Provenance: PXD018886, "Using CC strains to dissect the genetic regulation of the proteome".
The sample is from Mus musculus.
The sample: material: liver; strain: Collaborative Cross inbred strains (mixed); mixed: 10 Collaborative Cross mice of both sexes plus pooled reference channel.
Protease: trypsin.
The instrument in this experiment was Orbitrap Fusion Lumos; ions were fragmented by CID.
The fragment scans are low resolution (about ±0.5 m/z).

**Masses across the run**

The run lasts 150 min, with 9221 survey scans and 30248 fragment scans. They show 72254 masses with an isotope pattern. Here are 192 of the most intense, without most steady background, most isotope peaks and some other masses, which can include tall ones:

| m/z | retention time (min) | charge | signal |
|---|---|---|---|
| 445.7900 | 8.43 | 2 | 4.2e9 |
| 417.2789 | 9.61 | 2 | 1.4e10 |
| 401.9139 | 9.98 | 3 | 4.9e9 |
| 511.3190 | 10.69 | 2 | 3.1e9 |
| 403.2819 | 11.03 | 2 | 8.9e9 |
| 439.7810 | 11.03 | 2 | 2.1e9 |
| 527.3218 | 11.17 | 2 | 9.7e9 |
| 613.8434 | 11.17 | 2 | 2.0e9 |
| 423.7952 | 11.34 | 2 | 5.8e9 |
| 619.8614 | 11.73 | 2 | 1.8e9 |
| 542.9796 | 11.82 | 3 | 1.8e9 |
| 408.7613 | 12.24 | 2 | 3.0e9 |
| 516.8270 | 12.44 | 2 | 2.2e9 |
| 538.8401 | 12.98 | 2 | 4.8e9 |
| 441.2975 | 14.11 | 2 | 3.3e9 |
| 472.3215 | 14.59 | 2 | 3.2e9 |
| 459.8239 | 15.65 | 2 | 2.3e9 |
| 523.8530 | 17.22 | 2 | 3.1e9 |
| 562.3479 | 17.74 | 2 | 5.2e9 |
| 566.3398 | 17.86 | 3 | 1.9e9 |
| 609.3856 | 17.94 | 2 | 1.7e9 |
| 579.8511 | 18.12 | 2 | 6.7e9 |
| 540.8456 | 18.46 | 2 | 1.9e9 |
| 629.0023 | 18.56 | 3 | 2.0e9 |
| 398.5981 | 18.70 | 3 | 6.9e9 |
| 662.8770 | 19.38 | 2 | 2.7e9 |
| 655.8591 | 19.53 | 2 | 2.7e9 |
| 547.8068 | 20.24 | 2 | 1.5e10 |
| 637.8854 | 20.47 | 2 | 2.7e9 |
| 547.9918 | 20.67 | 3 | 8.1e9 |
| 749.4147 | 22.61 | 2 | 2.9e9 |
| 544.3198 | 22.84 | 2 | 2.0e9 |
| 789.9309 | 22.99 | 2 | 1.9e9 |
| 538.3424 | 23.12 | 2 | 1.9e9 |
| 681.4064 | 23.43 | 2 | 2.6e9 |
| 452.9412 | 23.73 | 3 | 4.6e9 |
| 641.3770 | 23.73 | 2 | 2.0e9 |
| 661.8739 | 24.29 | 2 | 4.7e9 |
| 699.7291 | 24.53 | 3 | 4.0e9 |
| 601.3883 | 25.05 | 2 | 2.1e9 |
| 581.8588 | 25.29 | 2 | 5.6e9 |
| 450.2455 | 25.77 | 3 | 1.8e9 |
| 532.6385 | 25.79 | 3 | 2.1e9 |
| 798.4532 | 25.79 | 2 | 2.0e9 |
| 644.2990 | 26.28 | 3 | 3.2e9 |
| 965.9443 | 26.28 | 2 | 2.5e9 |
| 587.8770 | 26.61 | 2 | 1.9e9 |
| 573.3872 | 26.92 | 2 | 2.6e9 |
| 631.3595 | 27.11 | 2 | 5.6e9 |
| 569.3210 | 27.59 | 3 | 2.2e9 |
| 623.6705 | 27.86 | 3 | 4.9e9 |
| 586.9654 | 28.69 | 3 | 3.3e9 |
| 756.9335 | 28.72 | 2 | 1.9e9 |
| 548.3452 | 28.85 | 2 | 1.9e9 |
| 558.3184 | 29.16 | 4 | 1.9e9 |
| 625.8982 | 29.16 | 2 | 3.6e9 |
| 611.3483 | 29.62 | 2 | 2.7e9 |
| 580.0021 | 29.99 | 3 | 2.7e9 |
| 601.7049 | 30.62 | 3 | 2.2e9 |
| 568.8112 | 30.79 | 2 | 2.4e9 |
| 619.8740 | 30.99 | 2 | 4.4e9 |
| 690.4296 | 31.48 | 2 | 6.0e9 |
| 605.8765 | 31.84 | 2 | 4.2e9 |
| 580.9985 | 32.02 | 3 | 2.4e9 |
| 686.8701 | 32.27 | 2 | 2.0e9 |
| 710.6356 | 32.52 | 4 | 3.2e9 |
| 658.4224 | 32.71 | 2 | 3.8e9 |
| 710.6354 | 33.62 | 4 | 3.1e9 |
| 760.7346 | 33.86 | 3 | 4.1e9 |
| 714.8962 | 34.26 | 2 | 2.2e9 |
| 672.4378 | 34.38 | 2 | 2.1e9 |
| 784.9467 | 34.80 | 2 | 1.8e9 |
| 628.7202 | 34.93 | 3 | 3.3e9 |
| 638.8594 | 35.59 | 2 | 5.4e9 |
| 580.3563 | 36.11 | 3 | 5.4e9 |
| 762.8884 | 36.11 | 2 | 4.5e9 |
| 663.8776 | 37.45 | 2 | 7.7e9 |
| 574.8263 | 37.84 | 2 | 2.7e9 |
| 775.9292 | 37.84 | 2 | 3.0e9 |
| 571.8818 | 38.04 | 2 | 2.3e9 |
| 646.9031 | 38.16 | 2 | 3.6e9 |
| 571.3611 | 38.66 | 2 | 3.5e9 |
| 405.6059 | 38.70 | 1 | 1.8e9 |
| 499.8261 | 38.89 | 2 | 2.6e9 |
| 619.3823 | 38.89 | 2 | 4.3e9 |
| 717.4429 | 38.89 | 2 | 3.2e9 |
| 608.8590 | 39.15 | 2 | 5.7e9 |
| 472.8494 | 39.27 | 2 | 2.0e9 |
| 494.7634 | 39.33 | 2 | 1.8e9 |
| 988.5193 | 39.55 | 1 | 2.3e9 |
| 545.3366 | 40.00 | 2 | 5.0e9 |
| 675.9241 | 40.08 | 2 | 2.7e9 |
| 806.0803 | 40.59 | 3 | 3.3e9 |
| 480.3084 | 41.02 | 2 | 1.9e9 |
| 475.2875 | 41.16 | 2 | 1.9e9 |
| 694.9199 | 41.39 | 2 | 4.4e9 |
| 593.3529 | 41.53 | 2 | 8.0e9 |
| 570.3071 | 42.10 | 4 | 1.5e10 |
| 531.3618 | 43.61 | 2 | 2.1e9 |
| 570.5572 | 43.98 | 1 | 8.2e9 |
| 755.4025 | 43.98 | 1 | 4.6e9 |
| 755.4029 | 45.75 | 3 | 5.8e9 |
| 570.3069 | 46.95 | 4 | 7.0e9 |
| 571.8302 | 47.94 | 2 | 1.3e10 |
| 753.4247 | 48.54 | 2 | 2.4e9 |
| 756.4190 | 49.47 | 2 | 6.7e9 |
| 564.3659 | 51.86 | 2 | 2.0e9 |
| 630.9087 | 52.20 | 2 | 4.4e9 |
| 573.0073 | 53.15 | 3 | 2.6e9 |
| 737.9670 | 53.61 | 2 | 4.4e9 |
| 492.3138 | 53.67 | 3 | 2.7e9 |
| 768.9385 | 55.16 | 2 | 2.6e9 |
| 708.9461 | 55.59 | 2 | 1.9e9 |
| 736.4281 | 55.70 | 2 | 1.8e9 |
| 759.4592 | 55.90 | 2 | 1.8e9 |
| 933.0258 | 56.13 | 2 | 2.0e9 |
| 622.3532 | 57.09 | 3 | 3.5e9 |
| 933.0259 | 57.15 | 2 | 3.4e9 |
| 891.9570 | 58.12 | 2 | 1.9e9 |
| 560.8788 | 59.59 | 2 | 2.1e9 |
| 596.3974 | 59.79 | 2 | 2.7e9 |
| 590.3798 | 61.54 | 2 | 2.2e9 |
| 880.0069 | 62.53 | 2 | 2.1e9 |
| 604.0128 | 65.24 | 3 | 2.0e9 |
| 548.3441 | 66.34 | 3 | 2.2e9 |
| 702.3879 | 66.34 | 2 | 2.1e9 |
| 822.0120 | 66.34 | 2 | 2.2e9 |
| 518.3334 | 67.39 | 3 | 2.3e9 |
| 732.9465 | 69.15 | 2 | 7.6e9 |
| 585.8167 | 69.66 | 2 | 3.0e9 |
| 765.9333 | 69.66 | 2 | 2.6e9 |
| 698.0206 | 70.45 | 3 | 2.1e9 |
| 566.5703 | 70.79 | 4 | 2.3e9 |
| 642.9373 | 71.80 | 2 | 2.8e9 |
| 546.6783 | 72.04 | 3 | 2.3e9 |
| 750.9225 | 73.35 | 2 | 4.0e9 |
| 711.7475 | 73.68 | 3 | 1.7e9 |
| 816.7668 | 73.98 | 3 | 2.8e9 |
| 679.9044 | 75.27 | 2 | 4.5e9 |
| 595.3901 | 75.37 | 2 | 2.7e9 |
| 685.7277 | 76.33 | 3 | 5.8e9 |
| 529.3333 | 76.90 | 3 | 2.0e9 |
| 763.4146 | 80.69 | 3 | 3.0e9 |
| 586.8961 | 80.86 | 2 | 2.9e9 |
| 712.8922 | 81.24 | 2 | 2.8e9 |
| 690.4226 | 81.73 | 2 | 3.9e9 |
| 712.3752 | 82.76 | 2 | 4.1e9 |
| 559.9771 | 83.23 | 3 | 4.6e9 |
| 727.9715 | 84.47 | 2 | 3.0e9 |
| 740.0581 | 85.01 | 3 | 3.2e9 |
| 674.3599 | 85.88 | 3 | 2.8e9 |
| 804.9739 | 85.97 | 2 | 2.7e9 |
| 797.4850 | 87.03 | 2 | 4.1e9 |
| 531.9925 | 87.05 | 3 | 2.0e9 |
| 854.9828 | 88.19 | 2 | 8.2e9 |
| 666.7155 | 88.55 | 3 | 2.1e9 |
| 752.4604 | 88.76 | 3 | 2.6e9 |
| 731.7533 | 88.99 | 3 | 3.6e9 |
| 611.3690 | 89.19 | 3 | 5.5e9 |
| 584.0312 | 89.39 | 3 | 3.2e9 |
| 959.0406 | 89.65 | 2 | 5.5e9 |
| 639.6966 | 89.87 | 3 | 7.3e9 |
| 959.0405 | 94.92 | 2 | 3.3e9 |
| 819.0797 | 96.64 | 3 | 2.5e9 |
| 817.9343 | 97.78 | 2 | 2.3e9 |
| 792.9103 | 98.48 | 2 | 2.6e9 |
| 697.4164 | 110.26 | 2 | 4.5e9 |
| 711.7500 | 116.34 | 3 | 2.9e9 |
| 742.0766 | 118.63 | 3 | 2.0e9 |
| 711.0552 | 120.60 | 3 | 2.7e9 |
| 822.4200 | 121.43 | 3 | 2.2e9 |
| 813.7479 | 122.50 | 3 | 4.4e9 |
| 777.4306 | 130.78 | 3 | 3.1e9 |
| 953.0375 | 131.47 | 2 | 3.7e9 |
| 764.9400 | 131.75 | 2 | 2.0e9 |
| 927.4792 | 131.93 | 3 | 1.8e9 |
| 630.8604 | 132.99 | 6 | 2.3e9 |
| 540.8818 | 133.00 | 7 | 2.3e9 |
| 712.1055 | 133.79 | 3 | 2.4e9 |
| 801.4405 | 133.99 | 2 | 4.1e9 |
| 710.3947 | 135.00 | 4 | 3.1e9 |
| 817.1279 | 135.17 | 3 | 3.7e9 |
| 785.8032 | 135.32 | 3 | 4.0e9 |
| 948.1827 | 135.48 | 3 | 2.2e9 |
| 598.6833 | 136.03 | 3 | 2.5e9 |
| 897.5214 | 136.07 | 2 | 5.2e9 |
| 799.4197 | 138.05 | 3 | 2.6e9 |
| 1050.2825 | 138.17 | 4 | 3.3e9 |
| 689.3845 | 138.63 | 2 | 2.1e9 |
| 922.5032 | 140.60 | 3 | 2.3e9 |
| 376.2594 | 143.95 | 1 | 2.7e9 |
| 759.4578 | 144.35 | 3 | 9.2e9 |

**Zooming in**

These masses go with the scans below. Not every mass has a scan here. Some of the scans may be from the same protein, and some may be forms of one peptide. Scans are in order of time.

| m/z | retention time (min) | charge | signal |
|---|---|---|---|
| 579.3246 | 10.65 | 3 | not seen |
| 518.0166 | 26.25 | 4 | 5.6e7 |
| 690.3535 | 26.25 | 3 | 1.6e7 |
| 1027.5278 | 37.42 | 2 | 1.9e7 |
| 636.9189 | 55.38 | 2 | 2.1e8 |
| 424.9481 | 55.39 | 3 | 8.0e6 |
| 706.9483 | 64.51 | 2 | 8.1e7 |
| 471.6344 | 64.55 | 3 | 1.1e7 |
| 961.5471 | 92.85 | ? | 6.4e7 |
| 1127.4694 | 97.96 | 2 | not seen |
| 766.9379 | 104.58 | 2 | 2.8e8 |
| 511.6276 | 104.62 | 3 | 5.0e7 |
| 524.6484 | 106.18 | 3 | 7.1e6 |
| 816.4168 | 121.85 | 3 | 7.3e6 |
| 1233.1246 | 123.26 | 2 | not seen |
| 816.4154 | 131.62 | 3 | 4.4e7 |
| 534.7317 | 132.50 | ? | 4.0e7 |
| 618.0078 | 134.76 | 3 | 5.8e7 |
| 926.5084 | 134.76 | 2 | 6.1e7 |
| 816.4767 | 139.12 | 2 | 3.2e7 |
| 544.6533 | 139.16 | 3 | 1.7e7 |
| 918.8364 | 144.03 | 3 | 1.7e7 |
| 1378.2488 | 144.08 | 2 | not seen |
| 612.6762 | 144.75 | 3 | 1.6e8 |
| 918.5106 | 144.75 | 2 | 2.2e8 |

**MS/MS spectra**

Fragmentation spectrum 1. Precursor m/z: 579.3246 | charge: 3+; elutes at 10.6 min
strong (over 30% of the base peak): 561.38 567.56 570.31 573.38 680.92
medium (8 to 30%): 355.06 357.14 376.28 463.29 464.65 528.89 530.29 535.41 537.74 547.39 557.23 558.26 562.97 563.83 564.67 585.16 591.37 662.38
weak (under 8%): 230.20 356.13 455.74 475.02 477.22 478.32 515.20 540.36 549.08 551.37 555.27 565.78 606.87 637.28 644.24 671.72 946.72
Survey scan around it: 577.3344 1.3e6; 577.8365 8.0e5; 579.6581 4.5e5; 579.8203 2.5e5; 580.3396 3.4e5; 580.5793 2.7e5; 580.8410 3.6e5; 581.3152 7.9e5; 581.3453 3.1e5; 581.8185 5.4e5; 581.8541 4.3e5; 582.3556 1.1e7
Top hit: [+229.1629]-IATENSTQAQSK[+229.1629]
Est. probability: 99%
Fragment ions:
  376.28 y1
  463.29 y2
  515.20 b3
  528.89 b8-H2O^2
  537.74 b8^2
  591.37 y3
  637.28 b10^2
  644.24 b4
  662.38 y4
  680.92 b11^2

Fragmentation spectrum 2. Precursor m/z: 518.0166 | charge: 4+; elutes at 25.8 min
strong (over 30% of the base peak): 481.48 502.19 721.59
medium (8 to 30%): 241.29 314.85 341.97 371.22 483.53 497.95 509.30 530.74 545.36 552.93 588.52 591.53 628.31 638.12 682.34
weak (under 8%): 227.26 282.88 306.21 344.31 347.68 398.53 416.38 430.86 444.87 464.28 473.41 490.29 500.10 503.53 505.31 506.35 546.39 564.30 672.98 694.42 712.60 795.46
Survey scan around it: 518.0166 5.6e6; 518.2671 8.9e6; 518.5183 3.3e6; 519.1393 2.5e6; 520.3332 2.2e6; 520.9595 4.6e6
Top hit: [+229.1629]-NHM[+15.9949]PYTDAVLHEIQR
Est. probability: 99%
Fragment ions:
  241.29 b2^2
  314.85 b3^2
  341.97 y5^2
  344.31 b1
  416.38 y3
  444.87 b5^2
  464.28 b2-NH3
  481.48 y12^3
  483.53 y8^2
  509.30 b11^3
  545.36 y4
  546.39 y4 iso1
  552.93 b7^2
  588.52 b8^2
  591.53 y10^2
  628.31 b3
  638.12 b9^2
  672.98 y11^2
  682.34 y5
  694.42 b10^2
  721.59 y12^2
  795.46 y6

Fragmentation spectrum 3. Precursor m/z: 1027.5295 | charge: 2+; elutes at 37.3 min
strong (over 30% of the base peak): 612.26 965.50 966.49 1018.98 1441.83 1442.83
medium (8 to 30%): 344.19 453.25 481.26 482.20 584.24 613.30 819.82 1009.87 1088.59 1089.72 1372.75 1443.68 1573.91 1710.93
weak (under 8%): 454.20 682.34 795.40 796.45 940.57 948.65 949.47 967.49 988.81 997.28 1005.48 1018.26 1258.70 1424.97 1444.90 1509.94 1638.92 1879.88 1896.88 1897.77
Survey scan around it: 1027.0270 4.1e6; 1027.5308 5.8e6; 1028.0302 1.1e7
Top hit: [+229.1629]-NHMPYTDAVLHEIQR with an M+1 precursor
Est. probability: 75%
Next best: [+229.1629]-NHMPYTDAVLHEIQ[+0.9840]R - 15%; [+229.1629]-N[+0.9840]HMPYTDAVLHEIQR - 5%
Fragment ions for the leading candidate:
  344.19 b1
  453.25 a2
  481.26 b2
  482.20 b2 iso1
  584.24 a3
  612.26 b3
  613.30 b3 iso1
  682.34 y5
  795.40 y6
  819.82 b12^2
  948.65 y8-NH3
  965.50 y8
  1018.26 prec-H2O^2
  1018.98 prec-NH3^2
  1088.59 b7
  1089.72 b7 iso1
  1258.70 b9
  1441.83 y12

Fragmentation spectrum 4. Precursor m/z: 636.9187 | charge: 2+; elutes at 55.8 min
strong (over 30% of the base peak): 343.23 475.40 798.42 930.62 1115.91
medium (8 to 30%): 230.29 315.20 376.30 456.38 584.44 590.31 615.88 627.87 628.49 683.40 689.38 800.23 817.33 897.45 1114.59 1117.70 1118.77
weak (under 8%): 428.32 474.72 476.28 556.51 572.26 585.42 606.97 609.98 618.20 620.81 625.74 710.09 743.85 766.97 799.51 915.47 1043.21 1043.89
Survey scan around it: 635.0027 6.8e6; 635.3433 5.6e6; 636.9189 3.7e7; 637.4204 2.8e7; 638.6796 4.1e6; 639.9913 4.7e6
Top hit: [+229.1629]-ILQVDVK[+229.1629]
Est. probability: 99%
Fragment ions:
  315.20 a1
  343.23 b1
  376.30 y1
  428.32 a2
  456.38 b2
  475.40 y2
  476.28 y2 iso1
  556.51 a3
  572.26 y3-H2O
  584.44 b3
  585.42 b3 iso1
  590.31 y3
  627.87 prec-H2O^2
  683.40 b4
  689.38 y4
  798.42 b5
  817.33 y5
  897.45 b6
  930.62 y6

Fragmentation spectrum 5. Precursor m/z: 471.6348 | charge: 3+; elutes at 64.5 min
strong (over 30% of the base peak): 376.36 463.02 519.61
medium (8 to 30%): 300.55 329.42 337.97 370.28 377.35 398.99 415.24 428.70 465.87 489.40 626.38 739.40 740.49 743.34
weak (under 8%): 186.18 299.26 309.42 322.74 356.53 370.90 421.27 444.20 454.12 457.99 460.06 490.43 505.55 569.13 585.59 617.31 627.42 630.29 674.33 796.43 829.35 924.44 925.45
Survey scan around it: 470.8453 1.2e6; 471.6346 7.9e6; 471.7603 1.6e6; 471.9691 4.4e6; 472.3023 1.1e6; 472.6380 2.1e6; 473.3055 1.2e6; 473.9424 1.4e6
Top hit: [+229.1629]-LPEGIGQLK[+229.1629]
Est. probability: 99%
Fragment ions:
  309.42 y3^2
  337.97 y4^2
  370.28 b5^2
  376.36 y1
  377.35 y1 iso1
  398.99 b6^2
  463.02 b7^2
  465.87 prec-H2O^3
  489.40 y2
  490.43 y2 iso1
  519.61 b8^2
  617.31 y3
  626.38 b4
  627.42 b4 iso1
  674.33 y4
  739.40 b5
  740.49 b5 iso1
  796.43 b6
  924.44 b7
  925.45 b7 iso1

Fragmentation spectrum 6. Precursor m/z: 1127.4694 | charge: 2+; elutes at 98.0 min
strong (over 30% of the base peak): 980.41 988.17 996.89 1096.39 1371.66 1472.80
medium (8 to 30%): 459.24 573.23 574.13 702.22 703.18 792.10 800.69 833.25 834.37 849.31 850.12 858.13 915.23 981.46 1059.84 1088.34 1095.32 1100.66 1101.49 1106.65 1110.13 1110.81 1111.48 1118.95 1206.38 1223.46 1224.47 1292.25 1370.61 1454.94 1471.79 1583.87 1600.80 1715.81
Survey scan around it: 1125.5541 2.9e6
Top hit: FDYNDQTFQDFMENFHR
Est. probability: 99%
Fragment ions:
  459.24 y3
  573.23 y4
  702.22 y5
  800.69 y12^2
  833.25 y6
  858.13 y13^2
  915.23 y14^2
  980.41 y7
  981.46 y7 iso1
  996.89 y15^2
  1095.32 y8
  1206.38 y9-NH3
  1223.46 y9
  1370.61 y10
  1471.79 y11

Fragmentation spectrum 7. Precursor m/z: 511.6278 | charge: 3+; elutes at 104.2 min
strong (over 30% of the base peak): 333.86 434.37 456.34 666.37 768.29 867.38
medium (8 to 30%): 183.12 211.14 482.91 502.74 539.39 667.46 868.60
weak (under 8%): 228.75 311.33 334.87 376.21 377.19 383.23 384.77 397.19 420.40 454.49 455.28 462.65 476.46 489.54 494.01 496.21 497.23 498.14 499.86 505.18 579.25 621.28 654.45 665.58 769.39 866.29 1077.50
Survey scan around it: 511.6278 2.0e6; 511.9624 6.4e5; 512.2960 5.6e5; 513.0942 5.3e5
Top hit: [+229.1629]-YIDFVPIPSPR
Est. probability: 90%
Fragment ions:
  228.75 y4^2
  333.86 y6^2
  383.23 y7^2
  384.77 b4^2
  434.37 b5^2
  456.34 y4
  482.91 b6^2
  505.18 y9-H2O^2
  539.39 b7^2
  621.28 b3
  666.37 y6
  667.46 y6 iso1
  768.29 b4
  769.39 b4 iso1
  867.38 b5
  1077.50 b7

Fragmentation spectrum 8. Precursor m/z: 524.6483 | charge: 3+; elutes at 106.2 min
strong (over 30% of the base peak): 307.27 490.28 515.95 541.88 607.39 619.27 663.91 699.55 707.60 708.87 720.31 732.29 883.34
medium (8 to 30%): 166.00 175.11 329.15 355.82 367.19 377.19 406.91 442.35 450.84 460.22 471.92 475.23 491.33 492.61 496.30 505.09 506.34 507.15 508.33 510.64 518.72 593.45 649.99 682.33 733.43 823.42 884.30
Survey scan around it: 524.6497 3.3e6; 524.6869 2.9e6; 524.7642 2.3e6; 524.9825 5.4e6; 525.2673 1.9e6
Top hit: [+229.1629]-FRPPLLEMLAR
Est. probability: 99%
Fragment ions:
  175.11 y1
  367.19 y6^2
  377.19 b1
  471.92 y8^2
  490.28 y4
  491.33 y4 iso1
  518.72 prec-H2O^3
  541.88 b7^2
  607.39 b8^2
  619.27 y5
  663.91 b9^2
  699.55 b10^2
  732.29 y6
  733.43 y6 iso1

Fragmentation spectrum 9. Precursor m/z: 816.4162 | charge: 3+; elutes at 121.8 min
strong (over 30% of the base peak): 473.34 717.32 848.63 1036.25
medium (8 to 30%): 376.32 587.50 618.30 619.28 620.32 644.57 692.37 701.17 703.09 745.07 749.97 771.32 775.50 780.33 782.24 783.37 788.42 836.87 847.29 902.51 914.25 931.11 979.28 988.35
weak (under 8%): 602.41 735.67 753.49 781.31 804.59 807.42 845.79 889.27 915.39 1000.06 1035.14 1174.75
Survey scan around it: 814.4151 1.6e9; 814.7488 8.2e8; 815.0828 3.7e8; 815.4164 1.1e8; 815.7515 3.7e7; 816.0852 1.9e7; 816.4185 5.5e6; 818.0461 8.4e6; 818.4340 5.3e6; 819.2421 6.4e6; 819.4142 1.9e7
Top hit: [+229.1629]-YFD[-18.0106]SFGDLSSASAIMGNPK[+229.1629]
Est. probability: 10%
Next best: [+229.1629]-YFDS[-18.0106]FGDLSSASAIMGNPK[+229.1629] - 10%; [+229.1629]-YFDSFGDLS[-18.0106]SASAIMGNPK[+229.1629] - 5%; [+229.1629]-YFDSFGDLSS[-18.0106]ASAIMGNPK[+229.1629] - 5%
Fragment ions for the leading candidate:
  376.32 y1
  473.34 y2
  587.50 y3
  644.57 y4
  692.37 b11-H2O^2
  703.09 y12^2
  745.07 b12^2
  771.32 b13-H2O^2
  775.50 y5
  836.87 b14^2
  902.51 b15^2
  931.11 b16^2
  979.28 b17-H2O^2
  988.35 b17^2
  1036.25 b18^2

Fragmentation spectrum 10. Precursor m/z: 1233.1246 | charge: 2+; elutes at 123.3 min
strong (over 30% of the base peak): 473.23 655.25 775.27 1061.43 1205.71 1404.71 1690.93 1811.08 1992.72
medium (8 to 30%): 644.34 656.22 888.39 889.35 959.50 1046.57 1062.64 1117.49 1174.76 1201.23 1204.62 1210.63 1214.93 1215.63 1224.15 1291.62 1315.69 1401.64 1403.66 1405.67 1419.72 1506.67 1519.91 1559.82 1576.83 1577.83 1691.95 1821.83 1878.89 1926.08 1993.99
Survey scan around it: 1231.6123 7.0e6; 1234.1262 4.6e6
Top hit: [+229.1629]-YFDSFGDLSSASAIMGNPK[+229.1629]
Est. probability: 99%
Fragment ions:
  473.23 y2
  644.34 y4
  655.25 b3
  656.22 b3 iso1
  775.27 y5
  888.39 y6
  959.50 y7
  1046.57 y8
  1061.43 b7
  1117.49 y9
  1174.76 b8
  1204.62 y10
  1224.15 prec-H2O^2
  1291.62 y11
  1401.64 b11-H2O
  1404.71 y12
  1405.67 y12 iso1
  1419.72 b11
  1506.67 b12
  1519.91 y13
  1559.82 b13-H2O or y14-NH3
  1576.83 y14
  1577.83 b13
  1690.93 b14
  1691.95 b14 iso1
  1811.08 y16
  1821.83 b15
  1878.89 b16
  1926.08 y17
  1992.72 b17

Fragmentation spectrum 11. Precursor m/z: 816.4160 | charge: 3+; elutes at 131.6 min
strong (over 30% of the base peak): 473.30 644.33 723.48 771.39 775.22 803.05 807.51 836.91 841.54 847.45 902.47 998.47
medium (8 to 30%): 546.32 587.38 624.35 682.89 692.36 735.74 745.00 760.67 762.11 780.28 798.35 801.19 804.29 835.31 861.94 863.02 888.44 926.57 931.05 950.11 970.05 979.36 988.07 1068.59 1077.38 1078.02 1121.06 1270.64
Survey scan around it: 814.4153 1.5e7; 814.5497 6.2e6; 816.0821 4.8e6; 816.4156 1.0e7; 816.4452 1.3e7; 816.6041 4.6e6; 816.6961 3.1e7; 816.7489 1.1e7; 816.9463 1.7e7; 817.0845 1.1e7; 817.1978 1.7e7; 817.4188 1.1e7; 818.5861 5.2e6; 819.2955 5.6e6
Top hit: [+229.1629]-YFD[-18.0106]SFGDLSSASAIMGNPK[+229.1629]
Est. probability: 15%
Next best: [+229.1629]-YFDS[-18.0106]FGDLSSASAIMGNPK[+229.1629] - 15%
Fragment ions for the leading candidate:
  473.30 y2
  587.38 y3
  644.33 y4
  692.36 b11-H2O^2
  745.00 b12^2
  760.67 y13^2
  771.39 b13-H2O^2
  775.22 y5
  836.91 b14^2
  888.44 y6
  902.47 b15^2
  931.05 b16^2
  988.07 b17^2

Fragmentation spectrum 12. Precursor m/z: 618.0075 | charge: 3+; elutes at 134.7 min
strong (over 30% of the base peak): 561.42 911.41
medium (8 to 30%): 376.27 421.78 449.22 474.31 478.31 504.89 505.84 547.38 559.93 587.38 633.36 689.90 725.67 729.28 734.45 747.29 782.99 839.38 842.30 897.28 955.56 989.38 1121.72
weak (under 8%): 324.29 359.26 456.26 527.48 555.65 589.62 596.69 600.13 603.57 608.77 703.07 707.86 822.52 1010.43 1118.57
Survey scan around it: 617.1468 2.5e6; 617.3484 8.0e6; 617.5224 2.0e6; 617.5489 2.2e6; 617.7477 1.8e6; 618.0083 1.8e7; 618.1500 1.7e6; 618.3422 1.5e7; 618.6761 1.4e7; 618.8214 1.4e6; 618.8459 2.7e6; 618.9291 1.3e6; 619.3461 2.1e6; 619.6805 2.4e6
Top hit: [+229.1629]-IQEEILYM[+15.9949]LDALR
Est. probability: 99%
Fragment ions:
  359.26 y3
  421.78 b5^2
  449.22 y7^2
  456.26 y4-H2O
  474.31 y4
  478.31 b6^2
  559.93 b7^2
  587.38 y5
  633.36 b8^2
  689.90 b9^2
  729.28 b4
  734.45 y6
  747.29 b10^2
  782.99 b11^2
  839.38 b12^2
  842.30 b5
  897.28 y7
  955.56 b6
  1010.43 y8
  1118.57 b7

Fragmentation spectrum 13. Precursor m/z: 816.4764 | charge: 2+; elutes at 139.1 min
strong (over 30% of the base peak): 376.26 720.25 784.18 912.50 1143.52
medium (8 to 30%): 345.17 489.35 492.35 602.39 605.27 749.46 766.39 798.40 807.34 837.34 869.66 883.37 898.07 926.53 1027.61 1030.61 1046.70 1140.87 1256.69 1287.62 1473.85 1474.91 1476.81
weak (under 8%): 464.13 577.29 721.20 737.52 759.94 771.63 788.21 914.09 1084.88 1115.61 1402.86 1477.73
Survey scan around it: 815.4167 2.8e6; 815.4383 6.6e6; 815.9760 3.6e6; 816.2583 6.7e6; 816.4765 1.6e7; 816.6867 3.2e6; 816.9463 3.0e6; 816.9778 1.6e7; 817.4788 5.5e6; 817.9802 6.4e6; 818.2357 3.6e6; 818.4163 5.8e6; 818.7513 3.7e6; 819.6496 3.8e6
Top hit: [+229.1629]-DFIDYFLIK[+229.1629]
Est. probability: 99%
Fragment ions:
  345.17 b1
  376.26 y1
  464.13 a2
  489.35 y2
  492.35 b2
  577.29 a3
  602.39 y3
  605.27 b3
  720.25 b4
  721.20 b4 iso1
  749.46 y4
  807.34 prec-H2O^2
  883.37 b5
  912.50 y5
  1027.61 y6
  1030.61 b6
  1115.61 a7
  1143.52 b7
  1256.69 b8
  1287.62 y8

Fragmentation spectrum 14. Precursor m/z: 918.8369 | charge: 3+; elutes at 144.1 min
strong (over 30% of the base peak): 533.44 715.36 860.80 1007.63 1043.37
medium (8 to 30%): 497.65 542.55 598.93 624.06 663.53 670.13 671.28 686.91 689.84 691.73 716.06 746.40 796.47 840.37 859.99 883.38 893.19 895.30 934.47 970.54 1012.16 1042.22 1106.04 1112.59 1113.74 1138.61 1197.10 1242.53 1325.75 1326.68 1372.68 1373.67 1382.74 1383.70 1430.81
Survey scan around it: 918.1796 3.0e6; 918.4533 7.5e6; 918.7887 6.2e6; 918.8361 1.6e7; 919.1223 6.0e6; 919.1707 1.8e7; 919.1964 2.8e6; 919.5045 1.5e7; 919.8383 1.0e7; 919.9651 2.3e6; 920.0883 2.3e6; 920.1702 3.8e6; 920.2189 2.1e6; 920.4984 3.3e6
Top hit: [+229.1629]-LSPSLLATALEGPYPVEEIC[+57.0215]LPR
Est. probability: 90%
Fragment ions:
  663.53 b11^2
  686.91 y11^2
  715.36 y12^2
  840.37 b6
  1112.59 y9
  1113.74 y9 iso1
  1242.53 b21^2
  1325.75 b11
  1372.68 y11
  1373.67 y11 iso1
  1382.74 b12
  1383.70 b12 iso1

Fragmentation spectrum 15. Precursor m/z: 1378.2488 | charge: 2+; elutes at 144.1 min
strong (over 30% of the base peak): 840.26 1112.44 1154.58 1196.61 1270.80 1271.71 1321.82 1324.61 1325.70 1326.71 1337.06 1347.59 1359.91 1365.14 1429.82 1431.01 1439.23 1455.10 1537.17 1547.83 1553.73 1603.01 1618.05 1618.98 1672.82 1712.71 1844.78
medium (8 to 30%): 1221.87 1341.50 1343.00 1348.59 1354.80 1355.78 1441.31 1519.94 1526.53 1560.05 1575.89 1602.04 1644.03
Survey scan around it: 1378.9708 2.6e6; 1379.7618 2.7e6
Top hit: not identified

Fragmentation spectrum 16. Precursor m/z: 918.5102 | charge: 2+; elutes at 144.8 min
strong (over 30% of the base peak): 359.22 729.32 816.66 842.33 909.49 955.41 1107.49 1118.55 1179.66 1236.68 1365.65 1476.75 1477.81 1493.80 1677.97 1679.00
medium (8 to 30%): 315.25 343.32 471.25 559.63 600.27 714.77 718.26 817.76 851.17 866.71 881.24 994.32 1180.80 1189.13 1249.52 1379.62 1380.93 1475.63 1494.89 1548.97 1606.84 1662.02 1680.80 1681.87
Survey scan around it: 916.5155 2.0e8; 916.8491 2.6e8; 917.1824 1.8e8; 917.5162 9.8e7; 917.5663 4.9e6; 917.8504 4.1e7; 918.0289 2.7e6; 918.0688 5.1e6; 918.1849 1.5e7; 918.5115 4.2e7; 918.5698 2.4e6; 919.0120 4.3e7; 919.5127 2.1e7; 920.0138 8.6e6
Against scan 12, the neutral mass is about 15.99 Da lighter. Shared peaks include that scan's b4, b5, b6, b7 and y3. Moved by the same mass: scan 12's y6 to 718.26, y7 to 881.24, y8 to 994.32.
Top hit: [+229.1629]-IQEEILYMLDALR
Est. probability: 99%
Fragment ions:
  315.25 a1
  343.32 b1
  359.22 y3
  471.25 b2
  600.27 b3
  718.26 y6
  729.32 b4
  842.33 b5
  881.24 y7
  909.49 prec-H2O^2
  955.41 b6
  994.32 y8
  1107.49 y9
  1118.55 b7
  1236.68 y10
  1249.52 b8
  1365.65 y11
  1475.63 y12-H2O
  1477.81 b10
  1493.80 y12
  1494.89 y12 iso1
  1548.97 b11
  1662.02 b12

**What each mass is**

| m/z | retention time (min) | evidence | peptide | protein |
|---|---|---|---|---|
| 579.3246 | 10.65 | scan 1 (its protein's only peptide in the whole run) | [+229.1629]-IATENSTQAQSK[+229.1629] | Isg20l2 (rests on one peptide) |
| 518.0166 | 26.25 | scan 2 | [+229.1629]-NHM[+15.9949]PYTDAVLHEIQR | Cyp2c70 |
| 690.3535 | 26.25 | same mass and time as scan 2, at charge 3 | [+229.1629]-NHM[+15.9949]PYTDAVLHEIQR | Cyp2c70 |
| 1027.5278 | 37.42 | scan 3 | [+229.1629]-NHMPYTDAVLHEIQR with an M+1 precursor (uncertain) | Cyp2c70 |
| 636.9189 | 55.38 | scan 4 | [+229.1629]-ILQVDVK[+229.1629] | Cyp2c70 |
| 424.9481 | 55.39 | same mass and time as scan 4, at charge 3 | [+229.1629]-ILQVDVK[+229.1629] | Cyp2c70 |
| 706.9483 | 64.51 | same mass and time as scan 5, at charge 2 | [+229.1629]-LPEGIGQLK[+229.1629] | Scrib |
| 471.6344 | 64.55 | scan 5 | [+229.1629]-LPEGIGQLK[+229.1629] | Scrib |
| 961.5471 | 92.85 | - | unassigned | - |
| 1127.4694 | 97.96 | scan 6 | FDYNDQTFQDFMENFHR | Cyp2c70 |
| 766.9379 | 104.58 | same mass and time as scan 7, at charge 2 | [+229.1629]-YIDFVPIPSPR | Cyp2c70 |
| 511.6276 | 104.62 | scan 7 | [+229.1629]-YIDFVPIPSPR | Cyp2c70 |
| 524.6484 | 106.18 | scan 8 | [+229.1629]-FRPPLLEMLAR | Wdr7 |
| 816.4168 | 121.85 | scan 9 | [+229.1629]-YFD[-18.0106]SFGDLSSASAIMGNPK[+229.1629] (only a guess) | Hbb-b2 (or a close relative), if the peptide is right |
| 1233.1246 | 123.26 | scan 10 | [+229.1629]-YFDSFGDLSSASAIMGNPK[+229.1629] | Hbb-b2 (or a close relative) |
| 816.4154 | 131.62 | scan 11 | [+229.1629]-YFD[-18.0106]SFGDLSSASAIMGNPK[+229.1629] (only a guess) | Hbb-b2 (or a close relative), if the peptide is right |
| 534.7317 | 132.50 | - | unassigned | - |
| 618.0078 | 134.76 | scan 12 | [+229.1629]-IQEEILYM[+15.9949]LDALR | Cyp2c70 |
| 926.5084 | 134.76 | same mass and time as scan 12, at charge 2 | [+229.1629]-IQEEILYM[+15.9949]LDALR | Cyp2c70 |
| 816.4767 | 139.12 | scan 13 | [+229.1629]-DFIDYFLIK[+229.1629] | Cyp2c70 (or a close relative) |
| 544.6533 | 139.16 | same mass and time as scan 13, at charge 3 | [+229.1629]-DFIDYFLIK[+229.1629] | Cyp2c70 (or a close relative) |
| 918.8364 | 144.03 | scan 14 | [+229.1629]-LSPSLLATALEGPYPVEEIC[+57.0215]LPR | Scrib |
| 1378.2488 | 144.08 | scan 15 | unassigned | - |
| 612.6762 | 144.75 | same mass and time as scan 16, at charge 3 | [+229.1629]-IQEEILYMLDALR | Cyp2c70 |
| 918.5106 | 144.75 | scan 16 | [+229.1629]-IQEEILYMLDALR | Cyp2c70 |

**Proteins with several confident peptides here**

- Scans 2, 3, 4, 6, 7, 12, 13 and 16: 6 peptides of Cytochrome P450 2C70 (Cyp2c70, Q91W64). These scans cover residues 42-48, 145-157, 187-203, 261-269 and 342-367 of its 489 residues. 1 of the peptides could also come from a close relative.
- Scans 5 and 14: 2 peptides of Protein scribble homolog (Scrib, Q80U72). These scans cover residues 258-266 and 973-995 of its 1665 residues.